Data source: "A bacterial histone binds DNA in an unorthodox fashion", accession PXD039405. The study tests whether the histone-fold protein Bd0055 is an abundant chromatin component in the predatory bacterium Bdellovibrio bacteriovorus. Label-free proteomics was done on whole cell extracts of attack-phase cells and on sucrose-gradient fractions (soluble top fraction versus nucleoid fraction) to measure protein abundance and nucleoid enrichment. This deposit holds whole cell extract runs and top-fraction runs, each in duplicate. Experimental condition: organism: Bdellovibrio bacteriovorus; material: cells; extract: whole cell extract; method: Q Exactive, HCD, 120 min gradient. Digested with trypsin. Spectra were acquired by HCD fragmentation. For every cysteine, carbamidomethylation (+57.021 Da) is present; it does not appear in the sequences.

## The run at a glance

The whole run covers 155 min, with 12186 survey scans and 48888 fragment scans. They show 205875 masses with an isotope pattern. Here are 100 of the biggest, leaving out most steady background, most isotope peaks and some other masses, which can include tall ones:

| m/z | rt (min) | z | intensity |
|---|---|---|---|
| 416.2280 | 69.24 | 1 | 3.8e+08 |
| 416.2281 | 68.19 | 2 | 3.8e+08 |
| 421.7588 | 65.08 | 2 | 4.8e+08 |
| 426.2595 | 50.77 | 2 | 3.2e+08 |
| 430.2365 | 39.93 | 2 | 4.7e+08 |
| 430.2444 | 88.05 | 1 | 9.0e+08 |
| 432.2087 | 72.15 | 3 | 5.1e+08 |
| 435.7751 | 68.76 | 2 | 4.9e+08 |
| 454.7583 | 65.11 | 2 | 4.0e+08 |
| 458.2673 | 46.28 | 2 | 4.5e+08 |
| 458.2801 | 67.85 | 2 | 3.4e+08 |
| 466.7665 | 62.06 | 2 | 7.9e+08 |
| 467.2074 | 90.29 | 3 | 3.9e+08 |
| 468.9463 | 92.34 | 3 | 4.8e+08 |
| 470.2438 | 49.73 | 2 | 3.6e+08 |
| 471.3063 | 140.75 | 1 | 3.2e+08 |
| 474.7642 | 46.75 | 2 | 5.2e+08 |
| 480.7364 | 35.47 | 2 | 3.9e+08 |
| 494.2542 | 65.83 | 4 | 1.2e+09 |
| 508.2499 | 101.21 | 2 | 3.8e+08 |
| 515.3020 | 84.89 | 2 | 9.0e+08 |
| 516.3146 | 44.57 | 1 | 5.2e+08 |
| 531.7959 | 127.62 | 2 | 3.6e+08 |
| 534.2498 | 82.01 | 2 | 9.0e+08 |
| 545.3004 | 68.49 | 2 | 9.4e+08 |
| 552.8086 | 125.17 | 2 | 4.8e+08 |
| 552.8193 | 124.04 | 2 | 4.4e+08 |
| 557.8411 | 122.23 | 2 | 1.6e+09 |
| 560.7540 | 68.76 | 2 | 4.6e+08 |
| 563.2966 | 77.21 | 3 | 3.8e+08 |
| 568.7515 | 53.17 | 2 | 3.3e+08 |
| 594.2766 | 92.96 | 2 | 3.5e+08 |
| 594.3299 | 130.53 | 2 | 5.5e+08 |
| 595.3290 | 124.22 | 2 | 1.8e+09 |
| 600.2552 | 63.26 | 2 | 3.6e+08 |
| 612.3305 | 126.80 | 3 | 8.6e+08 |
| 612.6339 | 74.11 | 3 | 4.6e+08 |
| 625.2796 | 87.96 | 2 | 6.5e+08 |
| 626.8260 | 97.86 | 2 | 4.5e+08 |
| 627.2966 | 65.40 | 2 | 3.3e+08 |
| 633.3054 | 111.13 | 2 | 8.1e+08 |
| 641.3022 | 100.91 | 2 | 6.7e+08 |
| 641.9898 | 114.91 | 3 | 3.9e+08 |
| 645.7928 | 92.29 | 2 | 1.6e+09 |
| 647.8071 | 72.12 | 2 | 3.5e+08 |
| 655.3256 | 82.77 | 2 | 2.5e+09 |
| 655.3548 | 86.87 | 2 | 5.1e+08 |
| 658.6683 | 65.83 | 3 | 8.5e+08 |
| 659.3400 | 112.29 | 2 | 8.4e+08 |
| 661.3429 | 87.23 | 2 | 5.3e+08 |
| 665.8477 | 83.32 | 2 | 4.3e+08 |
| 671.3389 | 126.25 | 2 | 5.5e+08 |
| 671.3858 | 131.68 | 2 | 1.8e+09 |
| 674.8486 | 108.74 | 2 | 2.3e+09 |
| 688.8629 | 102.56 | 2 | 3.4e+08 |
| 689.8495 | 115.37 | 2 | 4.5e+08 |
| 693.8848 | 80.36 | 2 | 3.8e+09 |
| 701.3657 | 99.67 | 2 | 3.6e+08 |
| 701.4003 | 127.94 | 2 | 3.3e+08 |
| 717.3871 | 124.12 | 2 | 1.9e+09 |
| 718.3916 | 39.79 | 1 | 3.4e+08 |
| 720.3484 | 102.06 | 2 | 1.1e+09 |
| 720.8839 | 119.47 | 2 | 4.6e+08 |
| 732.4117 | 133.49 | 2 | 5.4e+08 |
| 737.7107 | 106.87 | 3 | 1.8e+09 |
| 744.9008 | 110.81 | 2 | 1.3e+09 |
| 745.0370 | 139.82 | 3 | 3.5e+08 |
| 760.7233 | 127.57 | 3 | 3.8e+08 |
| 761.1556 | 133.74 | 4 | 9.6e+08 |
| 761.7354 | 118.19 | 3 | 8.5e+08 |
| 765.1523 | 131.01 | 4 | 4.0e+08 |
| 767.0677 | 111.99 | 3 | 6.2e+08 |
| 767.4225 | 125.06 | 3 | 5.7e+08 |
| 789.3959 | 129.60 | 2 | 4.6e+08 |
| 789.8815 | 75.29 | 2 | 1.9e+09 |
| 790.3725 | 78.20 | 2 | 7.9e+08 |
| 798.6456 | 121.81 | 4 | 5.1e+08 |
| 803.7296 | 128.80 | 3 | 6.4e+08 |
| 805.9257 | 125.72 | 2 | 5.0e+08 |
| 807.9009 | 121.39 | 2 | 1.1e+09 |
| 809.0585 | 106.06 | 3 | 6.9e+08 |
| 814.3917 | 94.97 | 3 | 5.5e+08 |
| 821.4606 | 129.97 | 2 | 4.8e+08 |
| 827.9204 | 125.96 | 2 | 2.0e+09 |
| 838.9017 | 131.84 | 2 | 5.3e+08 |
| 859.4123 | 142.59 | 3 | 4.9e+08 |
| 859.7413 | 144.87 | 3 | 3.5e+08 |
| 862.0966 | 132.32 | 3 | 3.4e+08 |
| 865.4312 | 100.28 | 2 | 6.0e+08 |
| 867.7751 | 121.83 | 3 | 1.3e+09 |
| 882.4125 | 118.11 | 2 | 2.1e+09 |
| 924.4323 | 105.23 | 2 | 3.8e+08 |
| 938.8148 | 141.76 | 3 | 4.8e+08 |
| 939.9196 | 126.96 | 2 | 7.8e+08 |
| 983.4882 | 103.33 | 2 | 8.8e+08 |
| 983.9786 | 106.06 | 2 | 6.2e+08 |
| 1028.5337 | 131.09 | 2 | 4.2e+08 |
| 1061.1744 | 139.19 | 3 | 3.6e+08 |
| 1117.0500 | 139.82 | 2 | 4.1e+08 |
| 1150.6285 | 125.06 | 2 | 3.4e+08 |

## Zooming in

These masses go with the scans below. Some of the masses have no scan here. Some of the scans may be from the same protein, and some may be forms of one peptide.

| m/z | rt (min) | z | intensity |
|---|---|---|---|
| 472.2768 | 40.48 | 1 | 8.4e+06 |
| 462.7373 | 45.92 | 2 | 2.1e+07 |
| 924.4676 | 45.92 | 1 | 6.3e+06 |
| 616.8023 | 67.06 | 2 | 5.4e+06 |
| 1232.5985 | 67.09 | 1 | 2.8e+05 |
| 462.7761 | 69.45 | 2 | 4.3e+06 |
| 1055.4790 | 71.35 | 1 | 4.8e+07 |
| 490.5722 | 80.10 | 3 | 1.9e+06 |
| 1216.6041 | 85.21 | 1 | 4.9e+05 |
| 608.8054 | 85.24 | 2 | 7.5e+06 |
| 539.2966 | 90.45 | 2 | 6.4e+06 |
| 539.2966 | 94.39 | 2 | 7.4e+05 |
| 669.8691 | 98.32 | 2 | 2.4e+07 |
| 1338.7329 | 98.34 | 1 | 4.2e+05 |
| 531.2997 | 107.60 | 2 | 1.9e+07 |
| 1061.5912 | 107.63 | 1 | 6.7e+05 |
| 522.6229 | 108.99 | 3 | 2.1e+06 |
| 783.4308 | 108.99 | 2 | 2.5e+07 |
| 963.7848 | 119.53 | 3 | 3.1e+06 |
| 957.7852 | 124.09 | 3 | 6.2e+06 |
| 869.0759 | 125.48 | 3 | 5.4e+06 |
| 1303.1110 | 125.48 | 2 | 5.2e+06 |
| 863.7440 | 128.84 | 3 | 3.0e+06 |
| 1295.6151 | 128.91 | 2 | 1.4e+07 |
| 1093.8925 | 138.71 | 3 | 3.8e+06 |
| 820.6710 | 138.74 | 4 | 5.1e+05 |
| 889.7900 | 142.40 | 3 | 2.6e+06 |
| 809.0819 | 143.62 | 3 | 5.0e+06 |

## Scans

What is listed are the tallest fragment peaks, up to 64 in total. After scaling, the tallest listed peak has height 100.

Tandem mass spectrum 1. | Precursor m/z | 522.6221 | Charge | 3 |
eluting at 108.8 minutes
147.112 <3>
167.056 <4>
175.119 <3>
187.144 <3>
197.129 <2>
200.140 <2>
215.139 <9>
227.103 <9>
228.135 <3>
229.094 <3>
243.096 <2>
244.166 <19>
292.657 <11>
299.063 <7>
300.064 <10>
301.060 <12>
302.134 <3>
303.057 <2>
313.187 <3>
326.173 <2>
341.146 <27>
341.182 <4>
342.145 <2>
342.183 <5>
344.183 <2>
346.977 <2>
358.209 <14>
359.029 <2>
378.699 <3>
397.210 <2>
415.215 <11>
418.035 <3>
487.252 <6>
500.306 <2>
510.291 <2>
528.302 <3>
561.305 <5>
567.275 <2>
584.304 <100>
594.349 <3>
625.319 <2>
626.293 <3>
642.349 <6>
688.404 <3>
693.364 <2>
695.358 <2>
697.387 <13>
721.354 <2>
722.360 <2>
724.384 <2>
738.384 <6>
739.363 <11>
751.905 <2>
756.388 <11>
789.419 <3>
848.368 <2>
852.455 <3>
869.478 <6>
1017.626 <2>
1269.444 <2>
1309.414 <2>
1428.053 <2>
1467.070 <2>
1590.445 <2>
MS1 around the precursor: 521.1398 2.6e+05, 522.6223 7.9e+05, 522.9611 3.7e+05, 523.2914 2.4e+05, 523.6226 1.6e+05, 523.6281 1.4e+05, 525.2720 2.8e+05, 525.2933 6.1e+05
Best hit: LTEALNNLIPENPK
Match probability: 99%
Runners-up: none close
From: Propionyl-CoA carboxylase beta chain (pccB, Q6MGR4)
Labelled peaks: 147.11 = y1+, 244.17 = y2+, 358.21 = y3+, 487.25 = y4+, 584.30 = y5+, 292.66 = y5++, 697.39 = y6+, 215.14 = b2+, 344.18 = b3+, 415.22 = b4+, 528.30 = b5+, 642.35 = b6+, 756.39 = b7+, 869.48 = b8+, 341.18 = y3-NH3+, 567.28 = y5-NH3+, 197.13 = b2-H2O+, 326.17 = b3-H2O+, 397.21 = b4-H2O+, 510.29 = b5-H2O+, 625.32 = b6-NH3+, 738.38 = b7-H2O+, 739.36 = b7-NH3+, 852.46 = b8-NH3+, 187.14 = a2+, 500.31 = a5+, 200.14 = internal LN-CO, 227.10 = internal PE, 228.14 = internal LN, 229.09 = internal NN, 302.13 = internal TEA, 341.15 = internal PEN

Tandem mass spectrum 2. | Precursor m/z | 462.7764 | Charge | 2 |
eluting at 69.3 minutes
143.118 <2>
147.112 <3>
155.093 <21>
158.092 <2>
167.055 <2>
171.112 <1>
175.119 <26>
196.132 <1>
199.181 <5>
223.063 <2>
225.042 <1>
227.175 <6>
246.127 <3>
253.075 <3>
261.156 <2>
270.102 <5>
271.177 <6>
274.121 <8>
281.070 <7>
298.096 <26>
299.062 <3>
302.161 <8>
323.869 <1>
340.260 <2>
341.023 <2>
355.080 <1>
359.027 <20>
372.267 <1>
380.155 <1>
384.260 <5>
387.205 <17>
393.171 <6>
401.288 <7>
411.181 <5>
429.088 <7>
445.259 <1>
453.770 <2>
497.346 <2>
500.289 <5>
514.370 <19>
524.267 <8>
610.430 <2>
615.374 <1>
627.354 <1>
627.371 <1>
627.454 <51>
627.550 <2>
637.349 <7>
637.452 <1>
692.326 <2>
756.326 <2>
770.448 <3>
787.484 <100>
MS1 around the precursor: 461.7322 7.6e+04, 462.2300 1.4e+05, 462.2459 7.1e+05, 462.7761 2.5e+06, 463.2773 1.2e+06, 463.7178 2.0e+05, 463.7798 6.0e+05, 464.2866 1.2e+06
Best hit: HCLLLIR
Match probability: 99%
Runners-up: none close
From: Propionyl-CoA carboxylase beta chain (pccB, Q6MGR4)
Labelled peaks: 175.12 = y1+, 401.29 = y3+, 514.37 = y4+, 627.45 = y5+, 787.48 = y6+, 298.10 = b2+, 411.18 = b3+, 524.27 = b4+, 637.35 = b5+, 158.09 = y1-NH3+, 271.18 = y2-NH3+, 384.26 = y3-NH3+, 497.35 = y4-NH3+, 610.43 = y5-NH3+, 393.17 = b3-H2O+, 270.10 = a2+, 453.77 = p-H2O++, 199.18 = internal LL-CO, 227.18 = internal LL, 246.13 = internal CL-CO, 274.12 = internal CL, 340.26 = internal LLL, 387.21 = internal CLL, 500.29 = internal CLLL

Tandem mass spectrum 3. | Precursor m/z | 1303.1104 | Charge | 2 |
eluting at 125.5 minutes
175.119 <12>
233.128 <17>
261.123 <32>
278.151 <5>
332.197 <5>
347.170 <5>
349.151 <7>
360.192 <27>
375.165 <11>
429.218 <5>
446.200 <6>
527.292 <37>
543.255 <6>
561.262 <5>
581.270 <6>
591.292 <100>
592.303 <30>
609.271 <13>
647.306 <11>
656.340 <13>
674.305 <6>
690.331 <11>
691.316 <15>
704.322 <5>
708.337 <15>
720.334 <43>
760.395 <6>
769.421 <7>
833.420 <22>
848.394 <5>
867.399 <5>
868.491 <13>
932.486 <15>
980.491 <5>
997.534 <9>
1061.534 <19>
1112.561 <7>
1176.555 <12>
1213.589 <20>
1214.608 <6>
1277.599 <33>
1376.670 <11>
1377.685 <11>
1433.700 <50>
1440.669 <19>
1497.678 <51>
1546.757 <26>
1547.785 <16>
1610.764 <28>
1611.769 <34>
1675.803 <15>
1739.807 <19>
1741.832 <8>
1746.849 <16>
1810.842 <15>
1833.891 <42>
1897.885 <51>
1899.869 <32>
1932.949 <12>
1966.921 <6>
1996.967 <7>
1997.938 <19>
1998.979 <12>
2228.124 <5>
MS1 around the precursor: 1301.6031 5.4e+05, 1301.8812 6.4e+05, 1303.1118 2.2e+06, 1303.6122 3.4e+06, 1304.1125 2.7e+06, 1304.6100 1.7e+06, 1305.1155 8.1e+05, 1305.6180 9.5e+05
Best hit: FSNPYVSAELGYTDEVIEPAM[Oxidation]TR
Match probability: 99%
Runners-up: none close
From: Propionyl-CoA carboxylase beta chain (pccB, Q6MGR4)
Labelled peaks: 175.12 = y1+, 591.29 = y5+, 720.33 = y6+, 833.42 = y7+, 932.49 = y8+, 1061.53 = y9+, 1176.56 = y10+, 1277.60 = y11+, 1440.67 = y12+, 1497.68 = y13+, 1610.76 = y14+, 1739.81 = y15+, 1810.84 = y16+, 1897.89 = y17+, 1996.97 = y18+, 349.15 = b3+, 446.20 = b4+, 609.27 = b5+, 708.34 = b6+, 527.29 = y5-CH4SO+, 656.34 = y6-CH4SO+, 769.42 = y7-CH4SO+, 868.49 = y8-CH4SO+, 997.53 = y9-CH4SO+, 1112.56 = y10-CH4SO+, 1376.67 = y12-CH4SO+, 1433.70 = y13-CH4SO+, 1746.85 = y16-CH4SO+, 1833.89 = y17-CH4SO+, 1932.95 = y18-CH4SO+, 690.33 = b6-H2O+, 691.32 = b6-NH3+, 848.39 = b8-H2O+, 581.27 = a5+, 233.13 = internal PY-CO, 261.12 = internal PY, 360.19 = internal PYV, 375.17 = internal NPY, 647.31 = internal PYVSAE, 1377.69 = y12-CH4SO+ isotope, 1611.77 = y14+ isotope

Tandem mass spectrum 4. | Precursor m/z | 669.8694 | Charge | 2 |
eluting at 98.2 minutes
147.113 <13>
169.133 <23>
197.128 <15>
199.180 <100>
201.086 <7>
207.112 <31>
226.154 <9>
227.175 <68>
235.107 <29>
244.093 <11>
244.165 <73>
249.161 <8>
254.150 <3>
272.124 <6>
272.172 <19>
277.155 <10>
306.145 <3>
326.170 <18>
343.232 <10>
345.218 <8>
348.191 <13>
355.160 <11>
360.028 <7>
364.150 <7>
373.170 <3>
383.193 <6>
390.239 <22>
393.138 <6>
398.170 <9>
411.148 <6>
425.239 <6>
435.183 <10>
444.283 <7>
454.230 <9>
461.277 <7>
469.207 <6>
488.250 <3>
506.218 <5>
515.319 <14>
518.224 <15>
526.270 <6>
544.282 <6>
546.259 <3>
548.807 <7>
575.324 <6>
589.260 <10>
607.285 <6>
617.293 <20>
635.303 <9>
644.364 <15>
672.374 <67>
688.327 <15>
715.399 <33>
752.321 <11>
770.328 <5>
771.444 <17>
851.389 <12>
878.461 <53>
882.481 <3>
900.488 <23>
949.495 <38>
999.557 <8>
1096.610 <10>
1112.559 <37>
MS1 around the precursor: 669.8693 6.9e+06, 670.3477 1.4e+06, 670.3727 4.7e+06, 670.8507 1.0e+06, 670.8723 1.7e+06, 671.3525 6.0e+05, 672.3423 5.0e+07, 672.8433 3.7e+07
Best hit: LLYAYAEATVPK
Match probability: 99%
Runners-up: none close
From: Propionyl-CoA carboxylase beta chain (pccB, Q6MGR4)
Labelled peaks: 147.11 = y1+, 244.17 = y2+, 343.23 = y3+, 444.28 = y4+, 515.32 = y5+, 644.36 = y6+, 715.40 = y7+, 878.46 = y8+, 949.50 = y9+, 1112.56 = y10+, 227.18 = b2+, 390.24 = b3+, 461.28 = b4+, 226.15 = y2-H2O+, 199.18 = a2+, 169.13 = internal VP-CO, 197.13 = internal VP, 201.09 = internal AE, 207.11 = internal YA-CO, 235.11 = internal YA, 249.16 = internal LY-CO, 272.12 = internal AEA, 277.16 = internal LY, 306.15 = internal AYA, 348.19 = internal LYA, 364.15 = internal YAE, 373.17 = internal AEAT, 398.17 = internal YAY, 469.21 = internal YAYA
Another precursor seems to contribute: ENPVEVPPSLMK, 2+, precursor 670.35. Ions: 244.09 = b2+, 575.32 = y5+, 672.37 = y6+, 771.44 = y7+, 900.49 = y8+, 999.56 = y9+, 1096.61 = y10+

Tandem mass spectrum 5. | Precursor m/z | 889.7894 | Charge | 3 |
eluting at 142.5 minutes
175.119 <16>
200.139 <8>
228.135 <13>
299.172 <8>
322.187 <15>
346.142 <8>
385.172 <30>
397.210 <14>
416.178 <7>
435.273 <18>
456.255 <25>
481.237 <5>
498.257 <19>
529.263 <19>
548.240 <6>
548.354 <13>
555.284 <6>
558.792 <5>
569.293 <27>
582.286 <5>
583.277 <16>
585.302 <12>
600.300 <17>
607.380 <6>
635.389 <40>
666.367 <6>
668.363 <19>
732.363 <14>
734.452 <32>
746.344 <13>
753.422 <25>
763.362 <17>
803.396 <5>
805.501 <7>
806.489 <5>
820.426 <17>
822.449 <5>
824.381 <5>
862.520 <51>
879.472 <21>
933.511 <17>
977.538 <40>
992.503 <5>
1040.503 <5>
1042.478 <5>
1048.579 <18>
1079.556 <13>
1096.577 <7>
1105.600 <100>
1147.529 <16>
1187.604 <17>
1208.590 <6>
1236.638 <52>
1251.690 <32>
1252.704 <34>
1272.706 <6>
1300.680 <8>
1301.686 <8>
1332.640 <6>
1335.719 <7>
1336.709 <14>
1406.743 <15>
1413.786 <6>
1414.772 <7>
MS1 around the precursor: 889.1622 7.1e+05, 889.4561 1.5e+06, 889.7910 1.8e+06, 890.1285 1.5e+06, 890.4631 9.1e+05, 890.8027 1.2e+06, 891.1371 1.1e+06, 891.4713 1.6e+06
Best hit: SDVNLAYPSAEIAVMGADGAVSIIFR via the M+1 peak
Match probability: 99%
Runners-up: none close
From: Propionyl-CoA carboxylase beta chain (pccB, Q6MGR4)
Labelled peaks: 175.12 = y1+, 322.19 = y2+, 435.27 = y3+, 548.35 = y4+, 635.39 = y5+, 734.45 = y6+, 805.50 = y7+, 862.52 = y8+, 977.54 = y9+, 1048.58 = y10+, 1105.60 = y11+, 1236.64 = y12+, 1335.72 = y13+, 668.36 = y13++, 1406.74 = y14+, 416.18 = b4+, 529.26 = b5+, 600.30 = b6+, 763.36 = b7+, 1147.53 = b11+, 582.29 = b6-H2O+, 583.28 = b6-NH3+, 746.34 = b7-NH3+, 200.14 = internal NL-CO, 228.14 = internal NL, 299.17 = internal NLA, 385.17 = internal PSAE, 498.26 = internal PSAEI, 569.29 = internal PSAEIA

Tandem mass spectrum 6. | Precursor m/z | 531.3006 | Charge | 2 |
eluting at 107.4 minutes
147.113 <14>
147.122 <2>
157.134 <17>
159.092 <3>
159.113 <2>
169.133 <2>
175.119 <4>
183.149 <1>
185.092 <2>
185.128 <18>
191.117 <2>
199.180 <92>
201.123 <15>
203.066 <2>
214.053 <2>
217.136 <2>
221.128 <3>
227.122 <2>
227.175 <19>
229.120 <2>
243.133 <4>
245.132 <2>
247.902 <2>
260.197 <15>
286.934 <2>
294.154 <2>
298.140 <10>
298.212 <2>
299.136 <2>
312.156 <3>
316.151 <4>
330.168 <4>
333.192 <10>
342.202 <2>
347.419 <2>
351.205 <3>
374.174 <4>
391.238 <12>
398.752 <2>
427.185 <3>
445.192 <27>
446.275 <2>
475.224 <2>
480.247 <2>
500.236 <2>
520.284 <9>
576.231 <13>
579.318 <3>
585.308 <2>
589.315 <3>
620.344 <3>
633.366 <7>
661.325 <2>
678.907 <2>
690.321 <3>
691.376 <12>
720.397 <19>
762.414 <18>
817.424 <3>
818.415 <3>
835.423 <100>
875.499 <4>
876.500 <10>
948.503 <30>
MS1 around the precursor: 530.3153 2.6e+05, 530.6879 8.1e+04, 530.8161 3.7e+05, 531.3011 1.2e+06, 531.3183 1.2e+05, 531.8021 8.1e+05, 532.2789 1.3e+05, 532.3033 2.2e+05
Best hit: IIDSLEMLK
Match probability: 99%
Runners-up: none close
From: Propionyl-CoA carboxylase beta chain (pccB, Q6MGR4)
Labelled peaks: 147.11 = y1+, 260.20 = y2+, 391.24 = y3+, 520.28 = y4+, 633.37 = y5+, 720.40 = y6+, 835.42 = y7+, 948.50 = y8+, 227.18 = b2+, 342.20 = b3+, 199.18 = a2+, 201.12 = internal SL, 203.07 = internal DS, 217.14 = internal ML-CO, 229.12 = internal ID, 243.13 = internal LE, 245.13 = internal ML, 298.14 = internal IDS-H2O, 312.16 = internal SLE-H2O, 316.15 = internal IDS, 330.17 = internal SLE, 374.17 = internal LEM, 445.19 = internal DSLE

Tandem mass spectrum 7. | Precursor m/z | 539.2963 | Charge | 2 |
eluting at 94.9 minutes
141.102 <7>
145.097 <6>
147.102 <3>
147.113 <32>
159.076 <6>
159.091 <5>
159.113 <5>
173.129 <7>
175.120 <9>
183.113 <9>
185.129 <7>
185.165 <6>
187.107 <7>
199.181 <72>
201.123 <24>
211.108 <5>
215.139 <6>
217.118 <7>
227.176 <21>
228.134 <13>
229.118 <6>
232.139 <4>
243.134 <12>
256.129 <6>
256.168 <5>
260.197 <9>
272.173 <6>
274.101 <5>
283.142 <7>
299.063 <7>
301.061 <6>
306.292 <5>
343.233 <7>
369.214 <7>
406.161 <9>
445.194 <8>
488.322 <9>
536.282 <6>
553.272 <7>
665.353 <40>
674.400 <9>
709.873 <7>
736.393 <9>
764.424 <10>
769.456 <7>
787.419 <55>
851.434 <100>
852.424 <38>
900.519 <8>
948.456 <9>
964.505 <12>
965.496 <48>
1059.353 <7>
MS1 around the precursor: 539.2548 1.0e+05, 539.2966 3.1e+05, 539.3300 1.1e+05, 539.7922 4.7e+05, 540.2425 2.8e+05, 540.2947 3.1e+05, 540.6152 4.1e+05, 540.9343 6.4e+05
Relative to scan 6, the neutral mass is about 15.99 Da heavier. Recurring here: scan 6's b2+, y1+ and y2+. Moved by the same mass: scan 6's y4+ to 536.28, y6+ to 736.39, y8+ to 964.51.
Best hit: IIDSLEM[Oxidation]LK
Match probability: 99%
Runners-up: none close
From: Propionyl-CoA carboxylase beta chain (pccB, Q6MGR4)
Labelled peaks: 147.11 = y1+, 260.20 = y2+, 536.28 = y4+, 736.39 = y6+, 964.51 = y8+, 227.18 = b2+, 343.23 = y3-CH4SO+, 787.42 = y7-CH4SO+, 199.18 = a2+, 445.19 = internal DSLE

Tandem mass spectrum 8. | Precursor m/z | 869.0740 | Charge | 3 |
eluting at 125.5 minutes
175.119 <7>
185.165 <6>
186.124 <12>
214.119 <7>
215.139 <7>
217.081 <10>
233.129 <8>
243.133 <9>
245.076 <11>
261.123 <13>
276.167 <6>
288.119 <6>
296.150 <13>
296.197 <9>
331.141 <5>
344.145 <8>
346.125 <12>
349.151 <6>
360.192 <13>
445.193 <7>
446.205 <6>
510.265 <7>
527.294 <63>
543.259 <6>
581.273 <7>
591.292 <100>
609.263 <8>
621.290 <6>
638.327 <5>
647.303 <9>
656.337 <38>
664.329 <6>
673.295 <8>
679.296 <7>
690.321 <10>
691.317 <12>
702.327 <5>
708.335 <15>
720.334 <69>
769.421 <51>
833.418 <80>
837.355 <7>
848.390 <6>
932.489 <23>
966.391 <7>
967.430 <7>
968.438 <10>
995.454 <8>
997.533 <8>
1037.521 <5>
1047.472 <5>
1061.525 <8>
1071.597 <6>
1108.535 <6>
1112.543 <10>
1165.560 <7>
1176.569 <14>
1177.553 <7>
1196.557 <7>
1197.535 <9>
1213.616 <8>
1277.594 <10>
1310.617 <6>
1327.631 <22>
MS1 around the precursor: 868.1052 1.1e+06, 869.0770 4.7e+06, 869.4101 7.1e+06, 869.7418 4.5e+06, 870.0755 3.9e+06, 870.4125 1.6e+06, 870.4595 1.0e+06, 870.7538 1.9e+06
The same neutral mass as scan 3, at another charge and at about the same time. Shared peaks include that scan's y1+, y5+, y6+, y7+, y8+, y9+, y10+ and y11+.
Best hit: FSNPYVSAELGYTDEVIEPAM[Oxidation]TR
Match probability: 99%
Runners-up: none close
From: Propionyl-CoA carboxylase beta chain (pccB, Q6MGR4)
Labelled peaks: 175.12 = y1+, 276.17 = y2+, 591.29 = y5+, 296.15 = y5++, 720.33 = y6+, 833.42 = y7+, 932.49 = y8+, 1061.53 = y9+, 1176.57 = y10+, 1277.59 = y11+, 349.15 = b3+, 446.21 = b4+, 609.26 = b5+, 708.34 = b6+, 995.45 = b9+, 1108.54 = b10+, 1165.56 = b11+, 527.29 = y5-CH4SO+, 656.34 = y6-CH4SO+, 702.33 = y6-H2O+, 769.42 = y7-CH4SO+, 997.53 = y9-CH4SO+, 1177.55 = y21-NH3++, 331.14 = b3-H2O+, 690.32 = b6-H2O+, 691.32 = b6-NH3+, 848.39 = b8-H2O+, 1310.62 = b12-H2O+, 581.27 = a5+, 215.14 = internal EL-CO, 217.08 = internal TD, 233.13 = internal PY-CO, 243.13 = internal EL, 245.08 = internal DE, 261.12 = internal PY, 288.12 = internal SAE, 344.15 = internal DEV, 346.13 = internal TDE, 360.19 = internal PYV, 445.19 = internal TDEV, 647.30 = internal PYVSAE

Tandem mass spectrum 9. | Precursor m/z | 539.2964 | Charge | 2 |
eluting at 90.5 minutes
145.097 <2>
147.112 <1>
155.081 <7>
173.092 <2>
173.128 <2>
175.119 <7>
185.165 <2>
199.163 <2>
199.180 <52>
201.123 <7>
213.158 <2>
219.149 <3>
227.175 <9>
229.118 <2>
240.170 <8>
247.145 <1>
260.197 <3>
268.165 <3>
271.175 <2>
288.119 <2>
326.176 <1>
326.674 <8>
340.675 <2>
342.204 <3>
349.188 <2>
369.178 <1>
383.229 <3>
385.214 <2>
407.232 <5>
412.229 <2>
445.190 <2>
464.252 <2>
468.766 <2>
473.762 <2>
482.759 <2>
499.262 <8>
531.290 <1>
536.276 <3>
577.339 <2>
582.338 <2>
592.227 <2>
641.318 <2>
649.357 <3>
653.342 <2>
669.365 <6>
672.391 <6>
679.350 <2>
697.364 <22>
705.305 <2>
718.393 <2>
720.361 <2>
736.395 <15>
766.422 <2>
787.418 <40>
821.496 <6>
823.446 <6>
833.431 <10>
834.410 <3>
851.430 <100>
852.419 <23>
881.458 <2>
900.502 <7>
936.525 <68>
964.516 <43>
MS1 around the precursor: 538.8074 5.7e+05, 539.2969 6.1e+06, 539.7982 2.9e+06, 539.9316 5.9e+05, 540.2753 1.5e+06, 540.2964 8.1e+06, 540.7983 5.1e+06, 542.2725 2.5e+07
Same precursor as scan 7, but 4 min earlier. Shared peaks include that scan's b2+, y1+, y2+, y4+, y6+ and y8+.
Best hit: IIDSLEM[Oxidation]LK
Match probability: 99%
Runners-up: none close
From: Propionyl-CoA carboxylase beta chain (pccB, Q6MGR4)
Labelled peaks: 147.11 = y1+, 260.20 = y2+, 407.23 = y3+, 536.28 = y4+, 649.36 = y5+, 736.40 = y6+, 851.43 = y7+, 964.52 = y8+, 482.76 = y8++, 227.18 = b2+, 342.20 = b3+, 672.39 = y6-CH4SO+, 718.39 = y6-H2O+, 787.42 = y7-CH4SO+, 900.50 = y8-CH4SO+, 653.34 = b6-H2O+, 199.18 = a2+, 173.13 = internal SL-CO, 201.12 = internal SL, 229.12 = internal ID, 445.19 = internal DSLE

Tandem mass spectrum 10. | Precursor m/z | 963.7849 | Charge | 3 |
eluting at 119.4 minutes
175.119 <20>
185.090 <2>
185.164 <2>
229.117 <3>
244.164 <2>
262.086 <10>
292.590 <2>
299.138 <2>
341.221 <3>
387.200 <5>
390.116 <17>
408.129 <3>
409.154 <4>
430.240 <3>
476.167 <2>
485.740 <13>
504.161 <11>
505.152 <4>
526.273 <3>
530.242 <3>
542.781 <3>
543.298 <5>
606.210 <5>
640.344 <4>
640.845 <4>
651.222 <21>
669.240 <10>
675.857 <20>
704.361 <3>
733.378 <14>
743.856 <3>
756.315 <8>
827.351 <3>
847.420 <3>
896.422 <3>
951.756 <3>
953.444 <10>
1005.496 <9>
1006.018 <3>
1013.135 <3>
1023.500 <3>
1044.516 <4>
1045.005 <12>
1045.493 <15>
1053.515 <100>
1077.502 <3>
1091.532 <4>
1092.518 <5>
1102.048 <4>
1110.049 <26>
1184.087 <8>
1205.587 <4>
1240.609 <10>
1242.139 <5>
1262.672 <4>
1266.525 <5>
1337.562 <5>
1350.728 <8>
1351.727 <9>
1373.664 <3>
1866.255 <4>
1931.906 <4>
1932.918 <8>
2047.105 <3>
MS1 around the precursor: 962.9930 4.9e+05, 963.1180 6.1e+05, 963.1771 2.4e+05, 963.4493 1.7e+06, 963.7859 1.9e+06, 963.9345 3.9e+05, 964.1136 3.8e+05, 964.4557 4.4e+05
Best hit: EMM[Oxidation]NFLPSNNLDDAPVLPTNDRPDR via the M+2 peak
Match probability: 55%
Runners-up: EM[Oxidation]MNFLPSNNLDDAPVLPTNDRPDR via the M+2 peak [35%]
From: Propionyl-CoA carboxylase beta chain (pccB, Q6MGR4)
Labelled peaks for the leading candidate: 175.12 = y1+, 387.20 = y3+, 543.30 = y4+, 485.74 = y8++, 640.34 = y11++, 1350.73 = y12+, 675.86 = y12++, 733.38 = y13++, 847.42 = y15++, 1053.52 = y19++, 1110.05 = y20++, 1240.61 = y22++, 408.13 = b3+, 669.24 = b5+, 526.27 = y4-NH3+, 953.44 = y8-NH3+, 1262.67 = y11-NH3+, 1044.52 = y19-H2O++, 1045.01 = y19-NH3++, 390.12 = b3-H2O+, 504.16 = b4-H2O+, 505.15 = b4-NH3+, 651.22 = b5-H2O+, 229.12 = internal LD, 262.09 = internal M[Oxidation]N, 299.14 = internal PSN, 409.15 = internal M[Oxidation]NF, 640.85 = y11++ isotope, 1351.73 = y12+ isotope

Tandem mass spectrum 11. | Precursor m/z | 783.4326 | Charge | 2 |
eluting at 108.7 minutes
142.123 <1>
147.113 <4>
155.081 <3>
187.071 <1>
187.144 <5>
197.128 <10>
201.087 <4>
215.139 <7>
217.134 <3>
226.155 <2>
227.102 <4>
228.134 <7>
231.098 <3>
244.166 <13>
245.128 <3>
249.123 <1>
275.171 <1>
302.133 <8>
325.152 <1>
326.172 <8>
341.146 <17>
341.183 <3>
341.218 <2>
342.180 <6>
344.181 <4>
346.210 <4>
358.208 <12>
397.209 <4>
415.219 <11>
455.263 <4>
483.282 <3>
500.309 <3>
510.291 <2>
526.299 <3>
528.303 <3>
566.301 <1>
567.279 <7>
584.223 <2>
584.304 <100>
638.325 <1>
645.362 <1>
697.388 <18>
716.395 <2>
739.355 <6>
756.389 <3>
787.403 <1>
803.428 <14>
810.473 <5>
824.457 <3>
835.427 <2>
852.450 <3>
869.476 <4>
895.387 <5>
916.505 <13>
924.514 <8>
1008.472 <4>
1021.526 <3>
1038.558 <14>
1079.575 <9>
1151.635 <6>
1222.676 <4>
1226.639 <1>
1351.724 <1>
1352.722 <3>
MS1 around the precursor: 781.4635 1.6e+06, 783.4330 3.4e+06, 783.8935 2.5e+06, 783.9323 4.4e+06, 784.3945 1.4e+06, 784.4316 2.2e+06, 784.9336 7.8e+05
Same neutral mass as scan 1, at another charge and at about the same time. Shared peaks include scan 1's b5+, b7+, b8+, y1+, y2+, y3+, y5+ and y6+.
Best hit: LTEALNNLIPENPK
Match probability: 99%
Runners-up: none close
From: Propionyl-CoA carboxylase beta chain (pccB, Q6MGR4)
Labelled peaks: 147.11 = y1+, 244.17 = y2+, 358.21 = y3+, 584.30 = y5+, 697.39 = y6+, 810.47 = y7+, 924.51 = y8+, 1038.56 = y9+, 1151.64 = y10+, 1222.68 = y11+, 1351.72 = y12+, 215.14 = b2+, 344.18 = b3+, 415.22 = b4+, 528.30 = b5+, 756.39 = b7+, 869.48 = b8+, 226.16 = y2-H2O+, 341.18 = y3-NH3+, 567.28 = y5-NH3+, 1021.53 = y9-NH3+, 197.13 = b2-H2O+, 326.17 = b3-H2O+, 397.21 = b4-H2O+, 510.29 = b5-H2O+, 739.36 = b7-NH3+, 852.45 = b8-NH3+, 187.14 = a2+, 500.31 = a5+, 201.09 = internal EA, 227.10 = internal PE, 228.13 = internal LN, 231.10 = internal TE, 302.13 = internal TEA, 341.22 = internal NLI, 455.26 = internal LNNL
Another precursor seems to contribute: GEGPFYLSAGEIAQK, 2+, precursor 783.90. Ions: 187.07 = b2+, 275.17 = y2+, 341.15 = b4+, 346.21 = y3+, 716.40 = y7+, 803.43 = y8+, 916.51 = y9+, 1079.58 = y10+, 1226.64 = y11+

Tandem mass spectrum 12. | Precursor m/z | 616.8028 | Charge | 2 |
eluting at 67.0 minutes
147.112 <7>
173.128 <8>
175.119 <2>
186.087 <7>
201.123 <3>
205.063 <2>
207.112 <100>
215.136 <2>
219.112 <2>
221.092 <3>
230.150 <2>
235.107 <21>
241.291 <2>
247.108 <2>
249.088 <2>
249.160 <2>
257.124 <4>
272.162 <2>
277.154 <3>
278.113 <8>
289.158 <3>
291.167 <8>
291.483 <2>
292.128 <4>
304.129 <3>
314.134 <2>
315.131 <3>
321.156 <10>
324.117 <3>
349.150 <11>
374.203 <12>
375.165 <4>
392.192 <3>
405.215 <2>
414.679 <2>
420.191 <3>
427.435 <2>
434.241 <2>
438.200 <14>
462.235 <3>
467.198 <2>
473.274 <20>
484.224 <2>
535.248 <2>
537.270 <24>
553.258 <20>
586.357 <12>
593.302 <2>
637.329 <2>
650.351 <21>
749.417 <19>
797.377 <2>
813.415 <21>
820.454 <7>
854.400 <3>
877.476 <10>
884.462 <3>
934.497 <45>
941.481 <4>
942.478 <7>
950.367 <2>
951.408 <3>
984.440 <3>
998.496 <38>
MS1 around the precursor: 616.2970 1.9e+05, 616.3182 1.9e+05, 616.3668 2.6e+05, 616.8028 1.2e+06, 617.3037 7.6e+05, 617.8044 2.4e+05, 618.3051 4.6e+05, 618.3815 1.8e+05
Best hit: AYGGAYIVM[Oxidation]GSK
Match probability: 99%
Runners-up: none close
From: Propionyl-CoA carboxylase beta chain (pccB, Q6MGR4)
Labelled peaks: 147.11 = y1+, 291.17 = y3+, 438.20 = y4+, 537.27 = y5+, 650.35 = y6+, 813.42 = y7+, 884.46 = y8+, 941.48 = y9+, 998.50 = y10+, 235.11 = b2+, 292.13 = b3+, 349.15 = b4+, 420.19 = b5+, 374.20 = y4-CH4SO+, 473.27 = y5-CH4SO+, 586.36 = y6-CH4SO+, 749.42 = y7-CH4SO+, 820.45 = y8-CH4SO+, 877.48 = y9-CH4SO+, 462.24 = y9-H2O++, 934.50 = y10-CH4SO+, 207.11 = a2+, 321.16 = a4+, 392.19 = a5+, 186.09 = internal GGA, 205.06 = internal M[Oxidation]G, 221.09 = internal YG, 249.16 = internal YI-CO, 277.15 = internal YI, 278.11 = internal YGG, 405.22 = internal GAYI

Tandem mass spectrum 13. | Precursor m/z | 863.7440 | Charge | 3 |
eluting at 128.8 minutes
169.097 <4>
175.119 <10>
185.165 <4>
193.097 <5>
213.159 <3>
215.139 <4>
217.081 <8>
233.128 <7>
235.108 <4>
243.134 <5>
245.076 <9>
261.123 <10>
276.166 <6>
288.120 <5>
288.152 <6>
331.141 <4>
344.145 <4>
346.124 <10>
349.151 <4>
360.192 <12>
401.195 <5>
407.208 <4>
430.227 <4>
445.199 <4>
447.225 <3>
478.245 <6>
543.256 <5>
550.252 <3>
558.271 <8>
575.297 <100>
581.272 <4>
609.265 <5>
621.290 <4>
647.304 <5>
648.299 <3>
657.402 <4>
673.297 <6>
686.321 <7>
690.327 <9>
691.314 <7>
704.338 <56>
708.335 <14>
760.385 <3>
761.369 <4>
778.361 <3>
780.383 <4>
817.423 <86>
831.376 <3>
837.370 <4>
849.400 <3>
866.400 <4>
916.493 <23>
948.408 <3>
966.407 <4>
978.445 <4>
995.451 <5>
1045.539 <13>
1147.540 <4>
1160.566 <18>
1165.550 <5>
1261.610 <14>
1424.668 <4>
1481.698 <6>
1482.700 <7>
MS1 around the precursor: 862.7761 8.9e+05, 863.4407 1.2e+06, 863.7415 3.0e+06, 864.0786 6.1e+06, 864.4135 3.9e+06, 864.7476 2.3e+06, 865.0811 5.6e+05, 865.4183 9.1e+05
Compared with scan 8, the neutral mass is about 15.99 Da lighter. Shared peaks include scan 8's b3+, b5+, b6+, b9+, b11+, y1+ and y2+. Shifted by that mass, divided by the ion's charge: that scan's y5+ to 575.30, y5++ to 288.15, y6+ to 704.34, y7+ to 817.42, y8+ to 916.49.
Best hit: FSNPYVSAELGYTDEVIEPAMTR
Match probability: 99%
Runners-up: none close
From: Propionyl-CoA carboxylase beta chain (pccB, Q6MGR4)
Labelled peaks: 175.12 = y1+, 276.17 = y2+, 407.21 = y3+, 478.25 = y4+, 575.30 = y5+, 288.15 = y5++, 704.34 = y6+, 817.42 = y7+, 916.49 = y8+, 1045.54 = y9+, 1160.57 = y10+, 1261.61 = y11+, 1424.67 = y12+, 1481.70 = y13+, 235.11 = b2+, 349.15 = b3+, 609.27 = b5+, 708.34 = b6+, 866.40 = b8+, 995.45 = b9+, 1165.55 = b11+, 558.27 = y5-NH3+, 686.32 = y6-H2O+, 331.14 = b3-H2O+, 690.33 = b6-H2O+, 691.31 = b6-NH3+, 1147.54 = b11-H2O+, 581.27 = a5+, 169.10 = internal PA, 185.17 = internal VI-CO, 213.16 = internal VI, 215.14 = internal EL-CO, 217.08 = internal TD, 233.13 = internal PY-CO, 243.13 = internal EL, 245.08 = internal DE, 261.12 = internal PY, 288.12 = internal SAE, 344.15 = internal DEV, 346.12 = internal TDE, 360.19 = internal PYV, 447.23 = internal PYVS, 647.30 = internal PYVSAE, 1482.70 = y13+ isotope

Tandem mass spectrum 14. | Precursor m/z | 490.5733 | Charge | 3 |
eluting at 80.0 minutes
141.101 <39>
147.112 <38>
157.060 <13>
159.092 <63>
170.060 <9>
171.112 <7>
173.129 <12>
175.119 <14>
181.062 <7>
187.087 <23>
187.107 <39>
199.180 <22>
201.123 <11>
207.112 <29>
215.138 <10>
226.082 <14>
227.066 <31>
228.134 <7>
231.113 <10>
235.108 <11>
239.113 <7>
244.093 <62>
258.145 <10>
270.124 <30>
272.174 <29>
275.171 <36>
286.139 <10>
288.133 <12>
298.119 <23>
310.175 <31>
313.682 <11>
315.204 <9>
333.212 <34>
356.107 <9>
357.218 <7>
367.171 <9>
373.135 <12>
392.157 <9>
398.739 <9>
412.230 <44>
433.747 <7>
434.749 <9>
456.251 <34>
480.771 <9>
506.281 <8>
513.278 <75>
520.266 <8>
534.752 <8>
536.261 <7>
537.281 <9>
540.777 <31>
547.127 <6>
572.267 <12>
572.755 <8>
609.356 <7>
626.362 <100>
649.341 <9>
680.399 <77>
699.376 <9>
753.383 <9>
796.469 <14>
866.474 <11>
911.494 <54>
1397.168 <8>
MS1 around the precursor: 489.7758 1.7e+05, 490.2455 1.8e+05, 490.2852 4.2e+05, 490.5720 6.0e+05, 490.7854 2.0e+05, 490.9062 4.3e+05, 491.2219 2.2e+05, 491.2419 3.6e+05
Best hit: DQEWN[Deamidated]GIITHGAK
Match probability: 90%
Runners-up: none close
From: Propionyl-CoA carboxylase beta chain (pccB, Q6MGR4)
Labelled peaks: 147.11 = y1+, 275.17 = y3+, 412.23 = y4+, 513.28 = y5+, 626.36 = y6+, 313.68 = y6++, 796.47 = y8+, 398.74 = y8++, 911.49 = y9+, 456.25 = y9++, 244.09 = b2+, 373.14 = b3+, 201.12 = y2-NH3+, 258.15 = y3-NH3+, 540.78 = y10-NH3++, 226.08 = b2-H2O+, 227.07 = b2-NH3+, 356.11 = b3-NH3+, 171.11 = internal GI, 215.14 = internal IT, 239.11 = internal TH, 286.14 = internal N[Deamidated]GI, 367.17 = internal THGA, 159.09 = imm(W)

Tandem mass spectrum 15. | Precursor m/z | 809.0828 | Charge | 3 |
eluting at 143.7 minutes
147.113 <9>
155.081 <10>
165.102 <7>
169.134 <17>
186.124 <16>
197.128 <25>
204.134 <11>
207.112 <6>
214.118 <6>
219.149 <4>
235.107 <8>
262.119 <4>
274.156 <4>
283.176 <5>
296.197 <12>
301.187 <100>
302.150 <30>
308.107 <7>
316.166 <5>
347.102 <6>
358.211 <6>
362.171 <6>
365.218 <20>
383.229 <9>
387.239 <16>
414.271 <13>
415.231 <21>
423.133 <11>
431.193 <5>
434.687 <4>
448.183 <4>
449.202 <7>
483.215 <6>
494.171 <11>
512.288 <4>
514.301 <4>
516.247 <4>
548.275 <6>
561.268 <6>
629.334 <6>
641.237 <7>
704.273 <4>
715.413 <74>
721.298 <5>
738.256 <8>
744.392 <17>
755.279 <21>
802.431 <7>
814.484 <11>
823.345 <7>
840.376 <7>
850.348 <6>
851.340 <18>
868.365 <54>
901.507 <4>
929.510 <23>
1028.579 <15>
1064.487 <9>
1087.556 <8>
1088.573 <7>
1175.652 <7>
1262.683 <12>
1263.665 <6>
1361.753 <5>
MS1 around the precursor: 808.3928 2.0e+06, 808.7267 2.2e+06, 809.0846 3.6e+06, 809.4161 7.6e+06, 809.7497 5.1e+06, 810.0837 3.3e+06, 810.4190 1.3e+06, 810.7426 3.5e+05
Best hit: FCDAFNIPVVSFVDVPGFLPGK
Match probability: 99%
Runners-up: none close
From: Propionyl-CoA carboxylase beta chain (pccB, Q6MGR4)
Labelled peaks: 147.11 = y1+, 204.13 = y2+, 301.19 = y3+, 414.27 = y4+, 715.41 = y7+, 358.21 = y7++, 814.48 = y8+, 929.51 = y9+, 1028.58 = y10+, 1175.65 = y11+, 1262.68 = y12+, 1361.75 = y13+, 308.11 = b2+, 423.13 = b3+, 494.17 = b4+, 641.24 = b5+, 755.28 = b6+, 868.37 = b7+, 1064.49 = b9+, 186.12 = y2-H2O+, 283.18 = y3-H2O+, 738.26 = b6-NH3+, 850.35 = b7-H2O+, 851.34 = b7-NH3+, 840.38 = a7+, 155.08 = internal PG, 169.13 = internal PV-CO, 197.13 = internal PV, 207.11 = internal SF-CO, 235.11 = internal SF, 262.12 = internal FN, 296.20 = internal PVV, 302.15 = internal PGF, 347.10 = internal CDA, 362.17 = internal FVD, 383.23 = internal PVVS, 415.23 = internal PGFL, 448.18 = internal DAFN, 449.20 = internal SFVD, 512.29 = internal PGFLP

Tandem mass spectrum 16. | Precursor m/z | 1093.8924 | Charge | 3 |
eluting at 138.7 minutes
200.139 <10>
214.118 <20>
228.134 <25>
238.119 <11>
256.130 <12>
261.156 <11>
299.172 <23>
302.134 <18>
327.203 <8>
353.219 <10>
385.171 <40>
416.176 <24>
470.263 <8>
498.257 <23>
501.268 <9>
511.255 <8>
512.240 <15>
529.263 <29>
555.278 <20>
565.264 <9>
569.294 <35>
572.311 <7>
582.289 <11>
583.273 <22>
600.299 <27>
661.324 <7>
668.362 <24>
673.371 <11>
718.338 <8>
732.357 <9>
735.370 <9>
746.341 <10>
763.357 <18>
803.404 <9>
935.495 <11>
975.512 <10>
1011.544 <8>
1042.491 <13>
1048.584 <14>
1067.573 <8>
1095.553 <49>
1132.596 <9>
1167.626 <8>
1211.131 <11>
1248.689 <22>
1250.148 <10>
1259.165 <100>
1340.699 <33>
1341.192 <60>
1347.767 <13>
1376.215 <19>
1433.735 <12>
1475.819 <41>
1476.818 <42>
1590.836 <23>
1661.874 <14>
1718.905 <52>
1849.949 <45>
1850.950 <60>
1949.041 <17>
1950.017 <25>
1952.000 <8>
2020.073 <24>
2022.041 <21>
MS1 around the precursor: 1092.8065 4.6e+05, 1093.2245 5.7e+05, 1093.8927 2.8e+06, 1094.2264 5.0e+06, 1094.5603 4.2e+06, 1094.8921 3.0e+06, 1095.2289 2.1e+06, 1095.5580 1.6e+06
Best hit: SDVNLAYPSAEIAVMGADGAVSIIFREEINK
Match probability: 99%
Runners-up: none close
From: Propionyl-CoA carboxylase beta chain (pccB, Q6MGR4)
Labelled peaks: 261.16 = y2+, 935.50 = y7+, 1048.58 = y8+, 1248.69 = y10+, 1347.77 = y11+, 1475.82 = y13+, 1590.84 = y14+, 1661.87 = y15+, 1718.91 = y16+, 1849.95 = y17+, 1949.04 = y18+, 2020.07 = y19+, 1259.17 = y24++, 1340.70 = y25++, 1376.22 = y26++, 302.13 = b3+, 416.18 = b4+, 529.26 = b5+, 600.30 = b6+, 763.36 = b7+, 1250.15 = y24-H2O++, 511.26 = b5-H2O+, 512.24 = b5-NH3+, 582.29 = b6-H2O+, 583.27 = b6-NH3+, 746.34 = b7-NH3+, 501.27 = a5+, 735.37 = a7+, 200.14 = internal NL-CO, 214.12 = internal VN, 228.13 = internal NL, 238.12 = internal PSA-H2O, 256.13 = internal PSA, 299.17 = internal NLA, 327.20 = internal VNL, 385.17 = internal PSAE, 498.26 = internal PSAEI, 569.29 = internal PSAEIA, 1341.19 = y25++ isotope, 1476.82 = y13+ isotope, 1850.95 = y17+ isotope

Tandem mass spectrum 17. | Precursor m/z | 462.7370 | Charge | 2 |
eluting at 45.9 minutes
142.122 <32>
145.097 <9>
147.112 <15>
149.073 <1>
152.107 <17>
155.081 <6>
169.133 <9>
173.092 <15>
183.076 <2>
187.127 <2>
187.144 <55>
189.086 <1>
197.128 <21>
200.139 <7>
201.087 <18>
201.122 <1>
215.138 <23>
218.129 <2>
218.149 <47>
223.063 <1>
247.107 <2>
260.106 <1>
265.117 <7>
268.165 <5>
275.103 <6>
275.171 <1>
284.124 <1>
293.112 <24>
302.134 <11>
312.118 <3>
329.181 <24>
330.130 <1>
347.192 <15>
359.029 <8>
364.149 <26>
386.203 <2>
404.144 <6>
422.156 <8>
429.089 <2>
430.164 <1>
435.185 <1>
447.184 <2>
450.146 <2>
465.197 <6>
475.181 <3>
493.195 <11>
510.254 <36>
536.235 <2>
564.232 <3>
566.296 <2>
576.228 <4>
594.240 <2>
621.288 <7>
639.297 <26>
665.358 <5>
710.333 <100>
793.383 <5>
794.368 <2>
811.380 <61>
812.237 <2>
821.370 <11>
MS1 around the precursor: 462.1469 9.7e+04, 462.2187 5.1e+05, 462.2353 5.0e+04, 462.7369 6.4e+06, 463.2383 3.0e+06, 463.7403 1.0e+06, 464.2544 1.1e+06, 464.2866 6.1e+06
Best hit: LTAEYEAK
Match probability: 99%
Runners-up: none close
From: Propionyl-CoA carboxylase beta chain (pccB, Q6MGR4)
Labelled peaks: 147.11 = y1+, 218.15 = y2+, 347.19 = y3+, 510.25 = y4+, 639.30 = y5+, 710.33 = y6+, 811.38 = y7+, 215.14 = b2+, 200.14 = y2-H2O+, 201.12 = y2-NH3+, 329.18 = y3-H2O+, 621.29 = y5-H2O+, 197.13 = b2-H2O+, 268.17 = b3-H2O+, 187.14 = a2+, 145.10 = internal TA-CO, 155.08 = internal TA-H2O, 173.09 = internal TA, 183.08 = internal AE-H2O, 201.09 = internal AE, 265.12 = internal EY-CO, 275.10 = internal EY-H2O, 284.12 = internal TAE-H2O, 293.11 = internal EY, 302.13 = internal TAE, 364.15 = internal AEY, 404.14 = internal EYE-H2O, 422.16 = internal EYE, 465.20 = internal TAEY, 493.20 = internal AEYE

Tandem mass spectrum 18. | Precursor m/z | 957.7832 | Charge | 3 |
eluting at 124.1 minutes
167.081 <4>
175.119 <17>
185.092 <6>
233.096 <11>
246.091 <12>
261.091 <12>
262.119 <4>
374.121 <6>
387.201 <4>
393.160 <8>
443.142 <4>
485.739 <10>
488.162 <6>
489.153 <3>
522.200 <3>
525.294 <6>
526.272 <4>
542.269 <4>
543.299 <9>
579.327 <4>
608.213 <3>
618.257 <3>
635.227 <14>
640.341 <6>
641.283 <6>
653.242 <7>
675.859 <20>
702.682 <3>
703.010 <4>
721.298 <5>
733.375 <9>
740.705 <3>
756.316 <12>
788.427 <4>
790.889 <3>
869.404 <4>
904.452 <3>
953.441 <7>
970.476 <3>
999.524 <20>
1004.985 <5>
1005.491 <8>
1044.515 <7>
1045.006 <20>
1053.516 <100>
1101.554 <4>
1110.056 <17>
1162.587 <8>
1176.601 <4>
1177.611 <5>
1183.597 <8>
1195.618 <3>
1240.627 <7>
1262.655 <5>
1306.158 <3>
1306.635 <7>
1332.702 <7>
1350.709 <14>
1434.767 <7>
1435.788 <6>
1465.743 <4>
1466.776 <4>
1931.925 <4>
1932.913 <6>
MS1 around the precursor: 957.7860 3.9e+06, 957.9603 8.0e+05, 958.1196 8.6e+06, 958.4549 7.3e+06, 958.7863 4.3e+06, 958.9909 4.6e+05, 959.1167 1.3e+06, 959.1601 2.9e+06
Best hit: EMMNFLPSNNLDDAPVLPTNDRPDR
Match probability: 99%
Runners-up: none close
From: Propionyl-CoA carboxylase beta chain (pccB, Q6MGR4)
Labelled peaks: 175.12 = y1+, 387.20 = y3+, 543.30 = y4+, 970.48 = y8+, 485.74 = y8++, 640.34 = y11++, 1350.71 = y12+, 675.86 = y12++, 1465.74 = y13+, 733.38 = y13++, 790.89 = y14++, 904.45 = y16++, 1004.99 = y18++, 1053.52 = y19++, 1110.06 = y20++, 1183.60 = y21++, 1240.63 = y22++, 261.09 = b2+, 653.24 = b5+, 525.29 = y4-H2O+, 526.27 = y4-NH3+, 953.44 = y8-NH3+, 1262.66 = y11-NH3+, 1332.70 = y12-H2O+, 1044.52 = y19-H2O++, 1045.01 = y19-NH3++, 1101.55 = y20-NH3++, 374.12 = b3-H2O+, 488.16 = b4-H2O+, 489.15 = b4-NH3+, 635.23 = b5-H2O+, 233.10 = a2+, 167.08 = internal PS-H2O, 185.09 = internal PS, 246.09 = internal MN, 262.12 = internal NF, 393.16 = internal MNF, 1005.49 = y18++ isotope

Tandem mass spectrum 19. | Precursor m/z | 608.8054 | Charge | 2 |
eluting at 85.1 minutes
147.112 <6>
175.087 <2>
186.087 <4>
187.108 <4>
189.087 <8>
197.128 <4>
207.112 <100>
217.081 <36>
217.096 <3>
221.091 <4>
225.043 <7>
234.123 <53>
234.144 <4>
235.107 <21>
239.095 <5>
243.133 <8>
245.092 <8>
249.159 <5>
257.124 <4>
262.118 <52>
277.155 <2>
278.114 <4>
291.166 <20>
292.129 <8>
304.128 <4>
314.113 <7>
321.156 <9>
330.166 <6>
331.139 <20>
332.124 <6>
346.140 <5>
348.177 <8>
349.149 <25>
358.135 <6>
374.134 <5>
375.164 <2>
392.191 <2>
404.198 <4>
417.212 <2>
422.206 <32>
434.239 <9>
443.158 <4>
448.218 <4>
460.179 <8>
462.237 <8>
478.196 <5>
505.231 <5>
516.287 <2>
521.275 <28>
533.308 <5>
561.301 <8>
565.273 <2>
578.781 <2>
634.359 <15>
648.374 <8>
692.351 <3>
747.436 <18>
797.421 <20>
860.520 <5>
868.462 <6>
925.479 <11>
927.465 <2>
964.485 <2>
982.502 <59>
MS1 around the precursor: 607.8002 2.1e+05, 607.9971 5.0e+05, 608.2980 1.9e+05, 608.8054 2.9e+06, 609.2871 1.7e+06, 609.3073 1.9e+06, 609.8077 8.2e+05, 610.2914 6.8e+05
Relative to scan 12, the neutral mass is about 15.99 Da lighter. The peaks in common include scan 12's b2+, b3+, b4+, y1+ and y3+. Moved by the same mass: that scan's y4+ to 422.21, y5+ to 521.28, y6+ to 634.36, y7+ to 797.42, y8+ to 868.46.
Best hit: AYGGAYIVMGSK
Match probability: 99%
Runners-up: none close
From: Propionyl-CoA carboxylase beta chain (pccB, Q6MGR4)
Labelled peaks: 147.11 = y1+, 234.14 = y2+, 291.17 = y3+, 422.21 = y4+, 521.28 = y5+, 634.36 = y6+, 797.42 = y7+, 868.46 = y8+, 925.48 = y9+, 982.50 = y10+, 235.11 = b2+, 292.13 = b3+, 349.15 = b4+, 404.20 = y4-H2O+, 964.49 = y10-H2O+, 217.10 = b2-H2O+, 331.14 = b4-H2O+, 207.11 = a2+, 321.16 = a4+, 186.09 = internal GGA, 221.09 = internal YG, 249.16 = internal YI-CO, 277.16 = internal YI, 278.11 = internal YGG

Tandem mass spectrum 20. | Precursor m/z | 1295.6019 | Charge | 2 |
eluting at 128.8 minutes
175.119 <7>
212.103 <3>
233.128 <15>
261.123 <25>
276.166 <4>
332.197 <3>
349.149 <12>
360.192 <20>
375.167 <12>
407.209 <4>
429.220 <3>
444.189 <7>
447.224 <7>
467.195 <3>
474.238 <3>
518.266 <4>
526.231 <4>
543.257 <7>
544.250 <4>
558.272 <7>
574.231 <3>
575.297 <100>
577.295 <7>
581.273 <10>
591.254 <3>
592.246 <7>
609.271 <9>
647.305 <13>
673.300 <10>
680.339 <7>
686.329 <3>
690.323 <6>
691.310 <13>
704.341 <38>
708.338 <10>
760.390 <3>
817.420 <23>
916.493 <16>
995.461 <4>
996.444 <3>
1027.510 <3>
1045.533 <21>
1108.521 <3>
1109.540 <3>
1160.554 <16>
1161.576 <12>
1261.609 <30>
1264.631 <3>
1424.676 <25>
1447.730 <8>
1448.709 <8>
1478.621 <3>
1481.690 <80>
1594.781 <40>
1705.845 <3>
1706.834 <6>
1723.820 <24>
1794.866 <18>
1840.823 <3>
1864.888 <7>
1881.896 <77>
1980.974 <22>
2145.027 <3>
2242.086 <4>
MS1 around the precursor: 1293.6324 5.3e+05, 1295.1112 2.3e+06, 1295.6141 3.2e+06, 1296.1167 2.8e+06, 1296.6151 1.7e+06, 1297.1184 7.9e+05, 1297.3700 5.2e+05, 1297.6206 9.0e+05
Best hit: FSNPYVSAELGYTDEVIEPAMTR via the M+1 peak
Match probability: 90%
Runners-up: none close
From: Propionyl-CoA carboxylase beta chain (pccB, Q6MGR4)
Labelled peaks: 175.12 = y1+, 276.17 = y2+, 407.21 = y3+, 575.30 = y5+, 704.34 = y6+, 817.42 = y7+, 916.49 = y8+, 1045.53 = y9+, 1160.55 = y10+, 1261.61 = y11+, 1424.68 = y12+, 1481.69 = y13+, 1594.78 = y14+, 1723.82 = y15+, 1794.87 = y16+, 1881.90 = y17+, 1980.97 = y18+, 349.15 = b3+, 609.27 = b5+, 708.34 = b6+, 995.46 = b9+, 1108.52 = b10+, 558.27 = y5-NH3+, 686.33 = y6-H2O+, 1027.51 = y9-H2O+, 1864.89 = y17-NH3+, 591.25 = b5-H2O+, 592.25 = b5-NH3+, 690.32 = b6-H2O+, 691.31 = b6-NH3+, 581.27 = a5+, 680.34 = a6+, 212.10 = internal NP, 233.13 = internal PY-CO, 261.12 = internal PY, 360.19 = internal PYV, 375.17 = internal NPY, 447.22 = internal PYVS, 474.24 = internal NPYV, 647.31 = internal PYVSAE

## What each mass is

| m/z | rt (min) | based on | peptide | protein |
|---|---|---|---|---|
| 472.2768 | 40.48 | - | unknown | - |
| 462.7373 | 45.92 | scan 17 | LTAEYEAK | pccB |
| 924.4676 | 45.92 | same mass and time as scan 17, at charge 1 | LTAEYEAK | pccB |
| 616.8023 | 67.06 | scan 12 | AYGGAYIVM[Oxidation]GSK | pccB |
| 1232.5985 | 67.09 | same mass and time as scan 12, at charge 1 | AYGGAYIVM[Oxidation]GSK | pccB |
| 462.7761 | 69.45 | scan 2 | HCLLLIR | pccB |
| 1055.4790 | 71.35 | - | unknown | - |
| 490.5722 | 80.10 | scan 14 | DQEWN[Deamidated]GIITHGAK | pccB |
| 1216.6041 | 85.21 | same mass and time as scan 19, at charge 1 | AYGGAYIVMGSK | pccB |
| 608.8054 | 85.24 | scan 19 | AYGGAYIVMGSK | pccB |
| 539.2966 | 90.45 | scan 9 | IIDSLEM[Oxidation]LK | pccB |
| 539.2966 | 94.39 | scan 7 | IIDSLEM[Oxidation]LK | pccB |
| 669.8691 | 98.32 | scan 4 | LLYAYAEATVPK | pccB |
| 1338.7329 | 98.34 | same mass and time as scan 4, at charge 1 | LLYAYAEATVPK | pccB |
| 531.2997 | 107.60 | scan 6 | IIDSLEMLK | pccB |
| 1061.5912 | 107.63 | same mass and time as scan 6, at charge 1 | IIDSLEMLK | pccB |
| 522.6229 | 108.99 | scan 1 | LTEALNNLIPENPK | pccB |
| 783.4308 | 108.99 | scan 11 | LTEALNNLIPENPK | pccB |
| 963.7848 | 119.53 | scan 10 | EMM[Oxidation]NFLPSNNLDDAPVLPTNDRPDR via the M+2 peak (site uncertain) | pccB |
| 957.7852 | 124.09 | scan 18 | EMMNFLPSNNLDDAPVLPTNDRPDR | pccB |
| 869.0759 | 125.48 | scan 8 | FSNPYVSAELGYTDEVIEPAM[Oxidation]TR | pccB |
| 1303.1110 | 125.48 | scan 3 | FSNPYVSAELGYTDEVIEPAM[Oxidation]TR | pccB |
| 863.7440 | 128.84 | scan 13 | FSNPYVSAELGYTDEVIEPAMTR | pccB |
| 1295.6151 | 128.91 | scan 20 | FSNPYVSAELGYTDEVIEPAMTR via the M+1 peak | pccB |
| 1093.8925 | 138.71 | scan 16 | SDVNLAYPSAEIAVMGADGAVSIIFREEINK | pccB |
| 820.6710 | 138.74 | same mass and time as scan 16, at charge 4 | SDVNLAYPSAEIAVMGADGAVSIIFREEINK | pccB |
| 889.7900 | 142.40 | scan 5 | SDVNLAYPSAEIAVMGADGAVSIIFR via the M+1 peak | pccB |
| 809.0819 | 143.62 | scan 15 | FCDAFNIPVVSFVDVPGFLPGK | pccB |

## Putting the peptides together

- Scans 1, 2, 3, 4, 5, 6, 7, 8, 9, 10, 11, 12, 13, 14, 15, 16, 17, 18, 19 and 20: 12 peptides of Propionyl-CoA carboxylase beta chain (pccB, Q6MGR4). These scans cover residues 241-286, 355-401, 409-420, 424-454, 465-495 and 498-506 of its 522 residues.